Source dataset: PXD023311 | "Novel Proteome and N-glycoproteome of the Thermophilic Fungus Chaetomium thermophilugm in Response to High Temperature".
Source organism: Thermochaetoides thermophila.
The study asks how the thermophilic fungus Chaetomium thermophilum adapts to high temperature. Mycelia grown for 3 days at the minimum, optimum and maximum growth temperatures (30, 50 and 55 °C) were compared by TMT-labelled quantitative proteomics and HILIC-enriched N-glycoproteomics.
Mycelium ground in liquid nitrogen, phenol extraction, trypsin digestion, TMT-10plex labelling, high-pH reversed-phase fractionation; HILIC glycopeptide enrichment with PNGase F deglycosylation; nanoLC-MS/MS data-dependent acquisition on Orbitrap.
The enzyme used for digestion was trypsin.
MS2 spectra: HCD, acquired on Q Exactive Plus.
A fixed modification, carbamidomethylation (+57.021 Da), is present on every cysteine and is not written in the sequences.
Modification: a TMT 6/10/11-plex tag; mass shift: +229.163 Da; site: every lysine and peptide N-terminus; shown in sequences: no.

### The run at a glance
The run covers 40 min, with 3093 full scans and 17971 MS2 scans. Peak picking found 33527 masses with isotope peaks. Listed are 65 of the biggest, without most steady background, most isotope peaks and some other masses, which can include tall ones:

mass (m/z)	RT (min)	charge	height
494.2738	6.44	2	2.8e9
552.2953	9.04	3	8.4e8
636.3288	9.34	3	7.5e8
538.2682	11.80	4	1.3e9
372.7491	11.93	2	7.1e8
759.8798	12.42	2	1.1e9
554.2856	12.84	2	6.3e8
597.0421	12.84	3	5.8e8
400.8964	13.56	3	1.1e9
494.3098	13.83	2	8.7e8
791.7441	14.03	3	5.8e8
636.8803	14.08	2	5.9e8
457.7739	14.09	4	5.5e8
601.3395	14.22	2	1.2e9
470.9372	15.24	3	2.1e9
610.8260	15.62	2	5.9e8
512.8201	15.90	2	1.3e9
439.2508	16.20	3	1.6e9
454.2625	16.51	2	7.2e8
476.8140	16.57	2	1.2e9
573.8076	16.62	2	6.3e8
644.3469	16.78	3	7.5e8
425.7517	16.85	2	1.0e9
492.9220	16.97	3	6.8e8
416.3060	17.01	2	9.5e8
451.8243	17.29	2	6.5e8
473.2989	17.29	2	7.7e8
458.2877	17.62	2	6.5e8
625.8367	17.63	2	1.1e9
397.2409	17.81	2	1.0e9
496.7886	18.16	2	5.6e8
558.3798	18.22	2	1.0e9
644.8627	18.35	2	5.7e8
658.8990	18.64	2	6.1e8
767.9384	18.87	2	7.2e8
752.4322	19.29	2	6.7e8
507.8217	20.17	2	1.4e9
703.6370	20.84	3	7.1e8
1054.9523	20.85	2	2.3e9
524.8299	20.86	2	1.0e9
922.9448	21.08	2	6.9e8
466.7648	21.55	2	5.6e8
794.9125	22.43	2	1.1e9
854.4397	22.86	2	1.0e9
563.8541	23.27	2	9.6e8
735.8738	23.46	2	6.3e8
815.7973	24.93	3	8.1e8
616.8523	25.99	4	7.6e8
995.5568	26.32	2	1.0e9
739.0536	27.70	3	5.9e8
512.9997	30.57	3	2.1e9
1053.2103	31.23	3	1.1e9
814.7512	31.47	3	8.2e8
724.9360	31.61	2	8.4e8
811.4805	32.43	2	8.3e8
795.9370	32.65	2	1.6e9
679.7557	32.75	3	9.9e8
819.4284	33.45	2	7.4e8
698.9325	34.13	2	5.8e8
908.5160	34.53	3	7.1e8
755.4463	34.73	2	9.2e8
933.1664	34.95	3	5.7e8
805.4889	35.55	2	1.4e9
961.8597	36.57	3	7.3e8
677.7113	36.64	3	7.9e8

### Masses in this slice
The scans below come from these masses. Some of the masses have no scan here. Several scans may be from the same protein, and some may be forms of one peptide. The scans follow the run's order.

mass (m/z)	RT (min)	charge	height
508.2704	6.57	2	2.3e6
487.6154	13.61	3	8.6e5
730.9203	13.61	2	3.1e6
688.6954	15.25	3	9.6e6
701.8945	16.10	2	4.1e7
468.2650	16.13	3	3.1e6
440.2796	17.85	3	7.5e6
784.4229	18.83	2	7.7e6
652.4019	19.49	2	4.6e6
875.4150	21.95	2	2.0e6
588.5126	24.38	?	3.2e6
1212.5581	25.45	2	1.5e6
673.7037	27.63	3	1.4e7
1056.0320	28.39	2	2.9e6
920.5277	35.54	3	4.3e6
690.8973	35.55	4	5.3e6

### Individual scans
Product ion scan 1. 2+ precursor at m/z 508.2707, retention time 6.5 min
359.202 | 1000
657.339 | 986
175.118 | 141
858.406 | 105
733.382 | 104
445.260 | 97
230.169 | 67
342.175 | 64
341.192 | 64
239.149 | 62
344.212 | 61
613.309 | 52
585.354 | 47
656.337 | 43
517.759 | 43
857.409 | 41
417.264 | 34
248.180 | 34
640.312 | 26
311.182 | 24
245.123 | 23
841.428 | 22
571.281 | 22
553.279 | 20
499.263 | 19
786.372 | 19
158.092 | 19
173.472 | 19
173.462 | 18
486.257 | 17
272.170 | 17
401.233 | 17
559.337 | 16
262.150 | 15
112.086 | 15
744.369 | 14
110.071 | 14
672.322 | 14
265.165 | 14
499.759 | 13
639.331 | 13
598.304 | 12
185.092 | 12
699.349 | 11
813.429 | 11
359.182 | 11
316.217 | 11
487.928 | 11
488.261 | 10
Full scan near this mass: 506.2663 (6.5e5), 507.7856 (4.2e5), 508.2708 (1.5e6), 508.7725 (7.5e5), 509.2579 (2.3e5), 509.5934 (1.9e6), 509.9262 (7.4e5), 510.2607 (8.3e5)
Sequences that fit:
- NTPDPSR - 0.99
Protein: Homoserine o-acetyltransferase-like protein (CTHT_0038000, G0S892, Chaetomium thermophilum)
Peak labels: {"imm. R-NH3": 112.086, "y1-NH3": 158.092, "y1": 175.118, "int(PS)": 185.092, "tag ion": 230.169, "y2-NH3": 245.123, "y2": 262.150, "a1": 316.217, "y3-H2O": 341.192, "y3-NH3": 342.175, "b1": 344.212, "y3": 359.202, "a2": 417.264, "b2": 445.260, "p-H2O^2": 499.263, "p-NH3^2": 499.759, "y5": 571.281, "b4-H2O": 639.331, "b4-NH3": 640.312, "b4": 657.339, "y6": 672.322, "a6": 813.429, "b6": 841.428}

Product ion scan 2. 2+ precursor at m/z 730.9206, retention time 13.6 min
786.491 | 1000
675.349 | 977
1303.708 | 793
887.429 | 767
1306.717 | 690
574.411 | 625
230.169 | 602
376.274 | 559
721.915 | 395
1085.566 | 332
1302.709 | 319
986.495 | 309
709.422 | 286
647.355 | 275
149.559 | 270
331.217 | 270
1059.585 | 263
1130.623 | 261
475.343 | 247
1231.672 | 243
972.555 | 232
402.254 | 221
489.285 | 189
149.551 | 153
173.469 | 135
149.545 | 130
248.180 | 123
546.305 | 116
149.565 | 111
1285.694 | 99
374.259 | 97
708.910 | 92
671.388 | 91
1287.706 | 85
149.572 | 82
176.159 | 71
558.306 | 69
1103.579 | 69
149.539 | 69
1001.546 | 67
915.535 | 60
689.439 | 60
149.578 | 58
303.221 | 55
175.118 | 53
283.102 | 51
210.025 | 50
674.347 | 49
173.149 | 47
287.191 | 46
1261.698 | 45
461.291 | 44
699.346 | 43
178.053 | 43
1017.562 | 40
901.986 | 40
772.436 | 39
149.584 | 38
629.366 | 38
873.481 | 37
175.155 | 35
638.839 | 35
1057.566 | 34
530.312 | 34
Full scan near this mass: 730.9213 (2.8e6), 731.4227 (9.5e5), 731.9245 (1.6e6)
Sequences that fit:
- TASGEPDVVK - 0.99
Protein: Urease (CTHT_0060560, G0SF25, Chaetomium thermophilum)
Peak labels: {"tag ion": 230.169, "a1": 303.221, "b1": 331.217, "a2": 374.259, "y1": 376.274, "b2": 402.254, "a3": 461.291, "y2": 475.343, "b3": 489.285, "b4": 546.305, "y3": 574.411, "a5": 647.355, "b5": 675.349, "y4": 689.439, "p-H2O^2": 721.915, "y5": 786.491, "b7": 887.429, "y6": 915.535, "y7": 972.555, "b8": 986.495, "a9": 1057.566, "y8": 1059.585, "b9": 1085.566, "y9": 1130.623}

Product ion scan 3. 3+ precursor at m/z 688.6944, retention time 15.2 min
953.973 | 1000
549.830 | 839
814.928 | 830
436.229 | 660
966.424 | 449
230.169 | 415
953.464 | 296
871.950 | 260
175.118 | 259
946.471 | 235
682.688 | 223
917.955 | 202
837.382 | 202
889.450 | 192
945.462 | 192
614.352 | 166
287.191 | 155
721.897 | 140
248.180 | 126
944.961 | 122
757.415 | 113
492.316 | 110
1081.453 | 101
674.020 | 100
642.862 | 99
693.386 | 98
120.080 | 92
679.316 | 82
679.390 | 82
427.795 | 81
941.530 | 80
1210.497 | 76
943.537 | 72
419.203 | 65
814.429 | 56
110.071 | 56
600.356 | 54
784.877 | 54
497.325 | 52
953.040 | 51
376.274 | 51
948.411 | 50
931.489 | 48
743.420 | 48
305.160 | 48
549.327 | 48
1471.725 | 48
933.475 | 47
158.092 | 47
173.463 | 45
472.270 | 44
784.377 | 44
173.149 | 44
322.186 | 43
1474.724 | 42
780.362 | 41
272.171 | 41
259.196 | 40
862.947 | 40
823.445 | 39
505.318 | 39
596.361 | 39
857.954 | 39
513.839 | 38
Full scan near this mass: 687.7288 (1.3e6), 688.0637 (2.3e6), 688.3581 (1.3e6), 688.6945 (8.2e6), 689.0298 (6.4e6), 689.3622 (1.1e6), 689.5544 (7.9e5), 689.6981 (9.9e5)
Sequences that fit:
- GPLKEDEGTGADNFR - 0.99
Protein: Urease (CTHT_0060560, G0SF25, Chaetomium thermophilum)
Peak labels: {"imm. F": 120.080, "y1-NH3": 158.092, "y1": 175.118, "tag ion": 230.169, "a1": 259.196, "b1": 287.191, "y2-NH3": 305.160, "y2": 322.186, "b4^2": 427.795, "y3": 436.229, "b5^2": 492.316, "b3": 497.325, "b6^2": 549.830, "b7^2": 614.352, "b8^2": 642.862, "y6": 679.316, "p-H2O^3": 682.688, "b9^2": 693.386, "b10^2": 721.897, "b11^2": 757.415, "y7": 780.362, "y12^2": 784.377, "y12^2 iso1": 784.877, "b12^2": 814.928, "y8": 837.382, "b13-H2O^2": 862.947, "b13^2": 871.950, "y14^2": 889.450, "y9-H2O": 948.411, "y9": 966.424, "y10": 1081.453, "y11": 1210.497}

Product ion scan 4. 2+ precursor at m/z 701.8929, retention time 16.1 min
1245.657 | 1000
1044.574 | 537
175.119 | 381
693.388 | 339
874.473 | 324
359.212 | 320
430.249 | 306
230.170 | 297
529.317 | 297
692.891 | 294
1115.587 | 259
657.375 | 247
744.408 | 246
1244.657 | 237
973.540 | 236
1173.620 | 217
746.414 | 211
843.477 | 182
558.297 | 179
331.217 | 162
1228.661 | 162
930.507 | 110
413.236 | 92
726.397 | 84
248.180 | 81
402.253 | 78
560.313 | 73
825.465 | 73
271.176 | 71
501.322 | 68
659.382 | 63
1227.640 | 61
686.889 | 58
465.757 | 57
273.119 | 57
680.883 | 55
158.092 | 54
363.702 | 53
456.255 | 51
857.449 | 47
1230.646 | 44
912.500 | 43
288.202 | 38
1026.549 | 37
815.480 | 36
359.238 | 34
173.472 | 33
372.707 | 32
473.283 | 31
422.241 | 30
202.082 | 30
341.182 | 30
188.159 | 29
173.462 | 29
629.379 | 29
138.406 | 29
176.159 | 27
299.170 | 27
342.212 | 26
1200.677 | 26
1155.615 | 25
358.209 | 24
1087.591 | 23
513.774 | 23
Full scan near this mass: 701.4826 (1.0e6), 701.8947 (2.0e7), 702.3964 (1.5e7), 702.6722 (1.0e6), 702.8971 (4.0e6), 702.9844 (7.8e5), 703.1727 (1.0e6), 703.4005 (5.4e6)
Sequences that fit:
- EAVQSVSNAIR - 0.99
Protein: Putative heat shock protein (CTHT_0022720, G0S4G4, Chaetomium thermophilum)
Peak labels: {"y1-NH3": 158.092, "y1": 175.119, "int(SN)": 202.082, "tag ion": 230.170, "y2-NH3": 271.176, "int(SNA)": 273.119, "y2": 288.202, "int(AVQ)": 299.170, "a1": 331.217, "y3-NH3": 342.212, "b1": 359.212, "y3": 359.238, "a2": 402.253, "b2": 430.249, "y4-NH3": 456.255, "y4": 473.283, "a3": 501.322, "b3": 529.317, "y5": 560.313, "a4": 629.379, "b4": 657.375, "y6": 659.382, "p-H2O^2": 692.891, "p-NH3^2": 693.388, "b5-H2O": 726.397, "b5": 744.408, "y7": 746.414, "a6": 815.480, "b6-H2O": 825.465, "b6": 843.477, "y8-NH3": 857.449, "y8": 874.473, "b7-H2O": 912.500, "b7": 930.507, "y9": 973.540, "y10": 1044.574, "a9": 1087.591, "b9": 1115.587, "a10": 1200.677, "b10": 1228.661}

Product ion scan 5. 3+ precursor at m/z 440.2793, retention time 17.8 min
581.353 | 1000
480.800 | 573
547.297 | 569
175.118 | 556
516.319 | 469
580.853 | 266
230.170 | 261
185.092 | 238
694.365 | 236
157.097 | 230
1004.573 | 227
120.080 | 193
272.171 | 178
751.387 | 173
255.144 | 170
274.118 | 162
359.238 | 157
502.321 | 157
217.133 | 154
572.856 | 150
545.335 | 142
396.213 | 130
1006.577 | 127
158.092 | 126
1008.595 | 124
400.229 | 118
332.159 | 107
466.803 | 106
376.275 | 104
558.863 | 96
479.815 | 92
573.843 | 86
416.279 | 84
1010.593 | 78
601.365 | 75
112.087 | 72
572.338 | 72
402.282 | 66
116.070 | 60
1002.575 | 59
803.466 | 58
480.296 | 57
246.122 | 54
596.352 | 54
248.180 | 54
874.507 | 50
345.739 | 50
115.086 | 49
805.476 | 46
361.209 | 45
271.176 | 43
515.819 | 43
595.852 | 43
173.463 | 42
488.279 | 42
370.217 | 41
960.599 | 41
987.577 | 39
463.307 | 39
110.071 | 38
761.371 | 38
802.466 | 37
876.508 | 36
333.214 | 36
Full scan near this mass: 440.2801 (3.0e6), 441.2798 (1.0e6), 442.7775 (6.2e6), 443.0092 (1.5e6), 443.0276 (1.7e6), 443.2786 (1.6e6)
Sequences that fit:
- MKLEALR - 0.99
Protein: Putative heat shock protein (CTHT_0022720, G0S4G4, Chaetomium thermophilum)
Peak labels: {"imm. R-NH3": 112.087, "y1-NH3": 158.092, "y1": 175.118, "tag ion": 230.170, "y2-NH3": 271.176, "a1": 333.214, "y3": 359.238, "b1": 361.209, "b3^2": 416.279, "y6^2": 479.815, "b4^2": 480.800, "y4": 488.279, "b5^2": 516.319, "b6^2": 572.856, "y5": 601.365, "b4": 960.599}

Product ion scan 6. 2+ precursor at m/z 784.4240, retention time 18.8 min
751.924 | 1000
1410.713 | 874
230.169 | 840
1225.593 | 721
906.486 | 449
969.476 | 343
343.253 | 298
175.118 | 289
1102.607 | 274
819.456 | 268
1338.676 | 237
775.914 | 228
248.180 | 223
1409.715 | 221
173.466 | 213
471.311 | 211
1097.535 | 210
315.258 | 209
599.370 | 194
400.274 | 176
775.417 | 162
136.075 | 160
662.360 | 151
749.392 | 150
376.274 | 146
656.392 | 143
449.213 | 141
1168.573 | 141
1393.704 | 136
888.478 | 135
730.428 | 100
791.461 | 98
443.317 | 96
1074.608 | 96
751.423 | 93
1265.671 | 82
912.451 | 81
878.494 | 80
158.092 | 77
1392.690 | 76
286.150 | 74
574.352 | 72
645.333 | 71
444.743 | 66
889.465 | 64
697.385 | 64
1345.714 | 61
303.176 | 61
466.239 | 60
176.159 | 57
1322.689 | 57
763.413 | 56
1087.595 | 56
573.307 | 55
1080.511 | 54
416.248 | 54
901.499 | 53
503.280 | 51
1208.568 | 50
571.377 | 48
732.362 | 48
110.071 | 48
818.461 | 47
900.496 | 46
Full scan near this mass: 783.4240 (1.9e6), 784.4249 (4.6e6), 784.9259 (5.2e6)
Sequences that fit:
- LGAQGYSPVYGAR - 0.99
Protein: Putative heat shock protein (CTHT_0022720, G0S4G4, Chaetomium thermophilum)
Peak labels: {"imm. Y": 136.075, "y1-NH3": 158.092, "y1": 175.118, "tag ion": 230.169, "y3-NH3": 286.150, "y3": 303.176, "a1": 315.258, "b1": 343.253, "b2": 400.274, "a3": 443.317, "y4-NH3": 449.213, "y4": 466.239, "b3": 471.311, "a4": 571.377, "b4": 599.370, "y6-NH3": 645.333, "b5": 656.392, "y6": 662.360, "y7-NH3": 732.362, "y7": 749.392, "p-H2O^2": 775.417, "p-NH3^2": 775.914, "a6": 791.461, "b6": 819.456, "a7": 878.494, "b7-H2O": 888.478, "b7-NH3": 889.465, "b7": 906.486, "y8": 912.451, "y9": 969.476, "a9": 1074.608, "y10-NH3": 1080.511, "y10": 1097.535, "b9": 1102.607, "y11": 1168.573, "y12-NH3": 1208.568, "y12": 1225.593, "b10": 1265.671, "b11": 1322.689}

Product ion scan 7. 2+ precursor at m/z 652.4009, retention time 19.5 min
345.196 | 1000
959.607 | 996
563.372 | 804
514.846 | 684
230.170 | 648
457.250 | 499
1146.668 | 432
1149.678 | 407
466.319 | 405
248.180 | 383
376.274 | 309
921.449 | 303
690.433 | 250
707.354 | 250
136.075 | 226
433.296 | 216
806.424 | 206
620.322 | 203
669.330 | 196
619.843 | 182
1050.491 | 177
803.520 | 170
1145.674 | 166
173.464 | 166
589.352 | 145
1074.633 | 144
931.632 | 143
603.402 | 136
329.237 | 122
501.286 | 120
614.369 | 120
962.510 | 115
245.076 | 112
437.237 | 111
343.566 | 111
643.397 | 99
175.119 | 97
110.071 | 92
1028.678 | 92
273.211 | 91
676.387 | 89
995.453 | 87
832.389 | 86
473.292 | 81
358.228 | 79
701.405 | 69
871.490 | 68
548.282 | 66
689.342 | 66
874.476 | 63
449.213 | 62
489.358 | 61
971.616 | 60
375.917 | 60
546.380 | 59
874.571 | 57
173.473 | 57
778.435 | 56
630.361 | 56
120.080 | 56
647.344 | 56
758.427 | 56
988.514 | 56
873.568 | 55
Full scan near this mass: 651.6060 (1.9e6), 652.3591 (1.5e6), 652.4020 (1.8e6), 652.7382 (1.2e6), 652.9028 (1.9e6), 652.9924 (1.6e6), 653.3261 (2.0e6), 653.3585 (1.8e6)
Sequences that fit:
- N[Deamidated]GVISGIGK - 0.99
Protein: Urease (CTHT_0060560, G0SF25, Chaetomium thermophilum)
Peak labels: {"tag ion": 230.170, "b1": 345.196, "y1": 376.274, "y2": 433.296, "a3": 473.292, "b3": 501.286, "y3": 546.380, "y4": 603.402, "b4": 614.369, "p-H2O^2": 643.397, "y5": 690.433, "b5": 701.405, "b6": 758.427, "y6": 803.520, "y8": 959.607}

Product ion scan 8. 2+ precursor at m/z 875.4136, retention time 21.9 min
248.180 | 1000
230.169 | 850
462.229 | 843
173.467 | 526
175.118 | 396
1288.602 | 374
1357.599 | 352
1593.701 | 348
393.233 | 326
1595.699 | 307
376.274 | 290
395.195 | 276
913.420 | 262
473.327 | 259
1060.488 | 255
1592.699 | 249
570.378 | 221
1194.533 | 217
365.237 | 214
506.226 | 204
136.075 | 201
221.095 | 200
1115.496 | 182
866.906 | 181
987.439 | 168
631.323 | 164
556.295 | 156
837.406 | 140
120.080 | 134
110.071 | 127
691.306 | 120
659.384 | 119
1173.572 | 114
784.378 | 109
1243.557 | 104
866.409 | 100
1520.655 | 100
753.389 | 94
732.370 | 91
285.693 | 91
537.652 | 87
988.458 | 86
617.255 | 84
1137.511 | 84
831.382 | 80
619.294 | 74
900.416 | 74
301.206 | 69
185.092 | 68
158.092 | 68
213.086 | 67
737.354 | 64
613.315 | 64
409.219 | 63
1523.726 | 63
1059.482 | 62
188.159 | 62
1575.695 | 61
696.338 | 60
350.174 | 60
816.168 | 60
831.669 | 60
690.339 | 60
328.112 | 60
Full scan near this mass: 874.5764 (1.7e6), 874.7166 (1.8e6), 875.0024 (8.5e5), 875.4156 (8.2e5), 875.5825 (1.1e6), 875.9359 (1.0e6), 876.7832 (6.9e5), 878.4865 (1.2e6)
Sequences that fit:
- YYGGNEFIDASER - 0.99
Protein: Serine hydroxymethyltransferase (CTHT_0047070, G0S9T2, Chaetomium thermophilum)
Peak labels: {"imm. F": 120.080, "imm. Y": 136.075, "y1-NH3": 158.092, "y1": 175.118, "tag ion": 230.169, "a1": 365.237, "b1": 393.233, "y4": 462.229, "b2": 556.295, "b3": 613.315, "y6": 690.339, "b5": 784.378, "y7": 837.406, "p-H2O^2": 866.409, "p-NH3^2": 866.906, "b6": 913.420, "b7": 1060.488, "y10": 1137.511, "b8": 1173.572, "y11": 1194.533, "b9": 1288.602, "y12": 1357.599, "b12": 1575.695}

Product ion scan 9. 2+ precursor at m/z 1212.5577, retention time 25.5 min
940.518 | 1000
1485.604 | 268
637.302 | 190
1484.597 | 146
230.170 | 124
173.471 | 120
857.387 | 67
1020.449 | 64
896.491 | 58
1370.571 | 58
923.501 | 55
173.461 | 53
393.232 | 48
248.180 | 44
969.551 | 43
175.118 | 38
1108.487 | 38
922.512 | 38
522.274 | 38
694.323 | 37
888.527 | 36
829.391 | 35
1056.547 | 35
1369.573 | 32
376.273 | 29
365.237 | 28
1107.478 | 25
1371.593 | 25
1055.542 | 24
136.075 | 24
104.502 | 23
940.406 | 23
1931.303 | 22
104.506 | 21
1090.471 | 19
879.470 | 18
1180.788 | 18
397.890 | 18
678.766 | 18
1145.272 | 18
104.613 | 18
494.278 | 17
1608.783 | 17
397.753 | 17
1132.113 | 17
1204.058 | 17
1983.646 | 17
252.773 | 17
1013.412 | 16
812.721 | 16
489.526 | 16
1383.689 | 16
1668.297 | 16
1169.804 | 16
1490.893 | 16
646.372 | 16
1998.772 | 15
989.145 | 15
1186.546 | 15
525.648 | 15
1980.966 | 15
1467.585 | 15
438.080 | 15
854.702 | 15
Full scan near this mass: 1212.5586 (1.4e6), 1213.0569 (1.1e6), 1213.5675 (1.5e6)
Sequences that fit:
- YEDGYYSFDDPPTTGLGAAR - 0.99
Protein: Homoserine o-acetyltransferase-like protein (CTHT_0038000, G0S892, Chaetomium thermophilum)
Peak labels: {"imm. Y": 136.075, "y1": 175.118, "tag ion": 230.170, "a1": 365.237, "b1": 393.232, "a2": 494.278, "b2": 522.274, "b3": 637.302, "b4": 694.323, "a5": 829.391, "b5": 857.387, "y10-H2O": 922.512, "y10": 940.518, "b6": 1020.449, "y11": 1055.542, "b7": 1107.478, "b9": 1369.573, "b10": 1484.597}

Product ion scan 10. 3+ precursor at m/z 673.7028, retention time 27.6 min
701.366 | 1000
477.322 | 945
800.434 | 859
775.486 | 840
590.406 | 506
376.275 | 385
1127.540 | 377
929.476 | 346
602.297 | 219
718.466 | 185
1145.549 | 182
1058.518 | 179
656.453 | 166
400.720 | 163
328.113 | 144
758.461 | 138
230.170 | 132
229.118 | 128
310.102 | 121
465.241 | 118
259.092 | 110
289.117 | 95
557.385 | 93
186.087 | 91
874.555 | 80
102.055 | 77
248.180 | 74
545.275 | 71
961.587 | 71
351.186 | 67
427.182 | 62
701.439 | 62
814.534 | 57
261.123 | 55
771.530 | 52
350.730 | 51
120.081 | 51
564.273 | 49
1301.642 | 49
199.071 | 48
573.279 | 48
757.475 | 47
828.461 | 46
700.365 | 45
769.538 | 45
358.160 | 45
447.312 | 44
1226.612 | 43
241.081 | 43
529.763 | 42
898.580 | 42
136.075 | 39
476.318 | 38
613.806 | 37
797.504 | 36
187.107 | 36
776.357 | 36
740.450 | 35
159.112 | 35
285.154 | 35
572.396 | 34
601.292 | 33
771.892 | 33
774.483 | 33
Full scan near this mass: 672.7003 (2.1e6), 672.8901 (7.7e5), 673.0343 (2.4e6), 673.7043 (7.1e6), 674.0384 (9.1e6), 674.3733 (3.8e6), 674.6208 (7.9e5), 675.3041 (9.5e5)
Sequences that fit:
- DAEGVVEESVGQLTK - 0.99
Protein: Homoserine o-acetyltransferase-like protein (CTHT_0038000, G0S892, Chaetomium thermophilum)
Peak labels: {"imm. E": 102.055, "int(SV-CO)": 159.112, "int(GQ)": 186.087, "int(SV)": 187.107, "int(VE)": 229.118, "tag ion": 230.170, "int(EE-H2O)": 241.081, "int(EE)": 259.092, "int(VGQ)": 285.154, "y4-H2O^2": 350.730, "int(VEE)": 358.160, "y1": 376.275, "y2": 477.322, "b3": 545.275, "y3-H2O": 572.396, "y3": 590.406, "b4": 602.297, "b5": 701.366, "y4-NH3": 701.439, "y4": 718.466, "y5-H2O": 757.475, "y5-NH3": 758.461, "y5": 775.486, "b6": 800.434, "y6": 874.555, "b7": 929.476, "y7": 961.587, "b8": 1058.518, "b9-H2O": 1127.540, "b9": 1145.549, "b10-H2O": 1226.612, "b11": 1301.642}

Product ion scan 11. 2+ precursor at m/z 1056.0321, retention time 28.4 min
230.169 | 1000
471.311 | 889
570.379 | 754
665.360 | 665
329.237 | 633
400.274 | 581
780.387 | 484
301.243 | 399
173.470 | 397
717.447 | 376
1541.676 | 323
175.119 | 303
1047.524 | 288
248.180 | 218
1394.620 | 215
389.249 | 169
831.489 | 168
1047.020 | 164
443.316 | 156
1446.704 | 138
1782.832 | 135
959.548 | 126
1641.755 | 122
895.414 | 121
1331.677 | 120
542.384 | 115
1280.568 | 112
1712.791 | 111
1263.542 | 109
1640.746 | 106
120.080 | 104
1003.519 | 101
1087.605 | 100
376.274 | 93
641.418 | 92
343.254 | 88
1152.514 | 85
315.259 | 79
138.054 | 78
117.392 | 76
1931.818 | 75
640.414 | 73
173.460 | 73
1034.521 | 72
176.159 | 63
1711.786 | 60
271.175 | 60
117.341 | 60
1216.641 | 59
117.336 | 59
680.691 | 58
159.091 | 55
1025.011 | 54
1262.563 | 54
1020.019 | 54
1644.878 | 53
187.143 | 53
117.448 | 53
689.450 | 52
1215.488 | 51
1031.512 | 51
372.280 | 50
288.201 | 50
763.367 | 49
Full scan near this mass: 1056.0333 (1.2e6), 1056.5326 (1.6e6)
Sequences that fit:
- VAAVFNQQEDDFETLR - 0.99
Protein: RNA polymerase II transcription factor B subunit 3 (CTHT_0060790, G0SF48, Chaetomium thermophilum)
Peak labels: {"imm. F": 120.080, "y1": 175.119, "tag ion": 230.169, "y2-NH3": 271.175, "y2": 288.201, "a1": 301.243, "b1": 329.237, "a2": 372.280, "y3": 389.249, "b2": 400.274, "a3": 443.316, "b3": 471.311, "a4": 542.384, "b4": 570.379, "y5": 665.360, "a5": 689.450, "b5": 717.447, "y6-NH3": 763.367, "y6": 780.387, "b6": 831.489, "y7": 895.414, "b7": 959.548, "p-H2O^2": 1047.020, "p-NH3^2": 1047.524, "b8": 1087.605, "y9": 1152.514, "b9": 1216.641, "y10-H2O": 1262.563, "y10-NH3": 1263.542, "y10": 1280.568, "b10": 1331.677, "y11": 1394.620, "b11": 1446.704, "y12": 1541.676, "y13": 1640.746, "y13 iso1": 1641.755, "y14": 1711.786, "y14 iso1": 1712.791, "y15": 1782.832}

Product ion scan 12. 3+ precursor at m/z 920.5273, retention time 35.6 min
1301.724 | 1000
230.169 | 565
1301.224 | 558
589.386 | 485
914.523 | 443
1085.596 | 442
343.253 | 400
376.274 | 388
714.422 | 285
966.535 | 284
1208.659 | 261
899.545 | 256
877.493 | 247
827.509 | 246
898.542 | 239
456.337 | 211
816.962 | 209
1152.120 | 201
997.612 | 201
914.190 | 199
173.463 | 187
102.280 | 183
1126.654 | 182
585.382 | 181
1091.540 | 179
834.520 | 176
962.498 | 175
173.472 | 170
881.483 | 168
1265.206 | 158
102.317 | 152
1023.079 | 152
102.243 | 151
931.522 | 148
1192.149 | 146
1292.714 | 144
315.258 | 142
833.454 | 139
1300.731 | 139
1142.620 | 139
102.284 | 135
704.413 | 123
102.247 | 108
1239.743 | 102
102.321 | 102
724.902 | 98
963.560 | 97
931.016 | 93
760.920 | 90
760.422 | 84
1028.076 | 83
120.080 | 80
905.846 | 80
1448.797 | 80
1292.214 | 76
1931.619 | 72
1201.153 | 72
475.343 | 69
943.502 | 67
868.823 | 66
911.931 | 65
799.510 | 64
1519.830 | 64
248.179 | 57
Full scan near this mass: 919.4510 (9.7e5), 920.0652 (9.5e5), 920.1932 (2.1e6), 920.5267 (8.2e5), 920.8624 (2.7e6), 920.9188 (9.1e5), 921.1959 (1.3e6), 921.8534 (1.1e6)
Sequences that fit:
- LLEEIAVELAKEEEDNVK via the M+1 peak - 0.99
Protein: Probable kinetochore protein NUF2 (CTHT_0036970, G0S7N6, Chaetomium thermophilum)
Peak labels: {"tag ion": 230.169, "a1": 315.258, "b1": 343.253, "y1": 376.274, "b2": 456.337, "y2": 475.343, "b3": 585.382, "y3": 589.386, "y4": 704.413, "b4": 714.422, "y8^2": 724.902, "y9^2": 760.422, "y9^2 iso1": 760.920, "a5": 799.510, "y10^2": 816.962, "b5": 827.509, "y5": 833.454, "b11^2": 834.520, "y11^2": 881.483, "b6": 898.542, "b6 iso1": 899.545, "p-H2O^3": 914.190, "p-NH3^3": 914.523, "y12^2": 931.016, "y12^2 iso1": 931.522, "y6": 962.498, "b13^2": 963.560, "y13^2": 966.535, "b7": 997.612, "y14^2": 1023.079, "b14^2": 1028.076, "b15^2": 1085.596, "y7": 1091.540, "b8": 1126.654, "b16^2": 1142.620, "y16^2": 1152.120, "b17^2": 1192.149, "y17^2": 1208.659, "b9": 1239.743, "y8": 1448.797, "y9": 1519.830}

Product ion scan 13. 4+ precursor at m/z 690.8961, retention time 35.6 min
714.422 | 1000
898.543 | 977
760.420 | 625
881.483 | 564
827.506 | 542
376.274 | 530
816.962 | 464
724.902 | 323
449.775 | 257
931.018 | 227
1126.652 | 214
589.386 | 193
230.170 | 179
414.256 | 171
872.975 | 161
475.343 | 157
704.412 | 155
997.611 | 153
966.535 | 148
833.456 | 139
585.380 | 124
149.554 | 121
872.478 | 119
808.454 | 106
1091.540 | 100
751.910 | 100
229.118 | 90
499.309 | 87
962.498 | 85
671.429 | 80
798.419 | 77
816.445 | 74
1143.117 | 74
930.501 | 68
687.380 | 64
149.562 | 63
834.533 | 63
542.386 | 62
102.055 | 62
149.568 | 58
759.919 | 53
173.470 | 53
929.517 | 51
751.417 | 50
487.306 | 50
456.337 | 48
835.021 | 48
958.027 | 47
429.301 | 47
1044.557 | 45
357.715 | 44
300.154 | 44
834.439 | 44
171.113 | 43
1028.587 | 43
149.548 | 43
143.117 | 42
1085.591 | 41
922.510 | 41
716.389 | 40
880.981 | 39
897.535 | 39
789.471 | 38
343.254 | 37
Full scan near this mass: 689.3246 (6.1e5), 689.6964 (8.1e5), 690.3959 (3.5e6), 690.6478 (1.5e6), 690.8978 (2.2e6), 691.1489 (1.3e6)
Sequences that fit:
- LLEEIAVELAKEEEDNVK via the M+2 peak - 0.99
Protein: Probable kinetochore protein NUF2 (CTHT_0036970, G0S7N6, Chaetomium thermophilum)
Peak labels: {"imm. E": 102.055, "int(AV-CO)": 143.117, "int(AV)": 171.113, "int(VE)": 229.118, "tag ion": 230.170, "int(AVE)": 300.154, "b1": 343.254, "y1": 376.274, "int(AK)": 429.301, "b2": 456.337, "y2": 475.343, "int(KE)": 487.306, "int(LAK)": 542.386, "b3": 585.380, "y3": 589.386, "int(ELAK)": 671.429, "y4-NH3": 687.380, "y4": 704.412, "b4": 714.422, "y8-NH3^2": 716.389, "y8^2": 724.902, "y9-H2O^2": 751.417, "y9-NH3^2": 751.910, "y9^2": 760.420, "y10-NH3^2": 808.454, "y10^2": 816.962, "b5": 827.506, "y5": 833.456, "y11-H2O^2": 872.478, "y11-NH3^2": 872.975, "y11^2": 881.483, "b6": 898.543, "y12-NH3^2": 922.510, "y12^2": 931.018, "y13-NH3^2": 958.027, "y6": 962.498, "y13^2": 966.535, "b7": 997.611, "b15^2": 1085.591, "y7": 1091.540, "b8": 1126.652, "y16-H2O^2": 1143.117}

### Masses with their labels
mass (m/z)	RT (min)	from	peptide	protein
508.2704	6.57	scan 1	NTPDPSR	Homoserine o-acetyltransferase-like protein (G0S892)
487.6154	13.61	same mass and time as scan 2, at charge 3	TASGEPDVVK	Urease (G0SF25)
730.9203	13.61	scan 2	TASGEPDVVK	Urease (G0SF25)
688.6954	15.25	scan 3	GPLKEDEGTGADNFR	Urease (G0SF25)
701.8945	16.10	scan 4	EAVQSVSNAIR	Putative heat shock protein (G0S4G4)
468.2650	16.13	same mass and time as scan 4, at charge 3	EAVQSVSNAIR	Putative heat shock protein (G0S4G4)
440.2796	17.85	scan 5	MKLEALR	Putative heat shock protein (G0S4G4)
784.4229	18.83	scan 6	LGAQGYSPVYGAR	Putative heat shock protein (G0S4G4)
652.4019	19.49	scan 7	N[Deamidated]GVISGIGK	Urease (G0SF25)
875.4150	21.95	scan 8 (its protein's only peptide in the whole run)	YYGGNEFIDASER	Serine hydroxymethyltransferase (G0S9T2) (rests on one peptide)
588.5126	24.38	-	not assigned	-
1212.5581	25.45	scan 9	YEDGYYSFDDPPTTGLGAAR	Homoserine o-acetyltransferase-like protein (G0S892)
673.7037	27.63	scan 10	DAEGVVEESVGQLTK	Homoserine o-acetyltransferase-like protein (G0S892)
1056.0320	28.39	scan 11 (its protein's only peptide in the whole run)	VAAVFNQQEDDFETLR	RNA polymerase II transcription factor B subunit 3 (G0SF48) (rests on one peptide)
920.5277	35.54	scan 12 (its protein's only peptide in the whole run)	LLEEIAVELAKEEEDNVK via the M+1 peak	Probable kinetochore protein NUF2 (G0S7N6) (rests on one peptide)
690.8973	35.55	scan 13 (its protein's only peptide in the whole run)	LLEEIAVELAKEEEDNVK via the M+2 peak	Probable kinetochore protein NUF2 (G0S7N6) (rests on one peptide)

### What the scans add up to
- Scans 1, 9 and 10: 3 peptides of Homoserine o-acetyltransferase-like protein (CTHT_0038000, G0S892, Chaetomium thermophilum). These scans cover residues 220-239, 259-265 and 462-476 of its 491 residues.
- Scans 2, 3 and 7: 3 peptides of Urease (CTHT_0060560, G0SF25, Chaetomium thermophilum). These scans cover residues 144-153, 362-370 and 660-674 of its 840 residues.
- Scans 4, 5 and 6: 3 peptides of Putative heat shock protein (CTHT_0022720, G0S4G4, Chaetomium thermophilum). These scans cover residues 495-501, 605-615 and 837-849 of its 926 residues.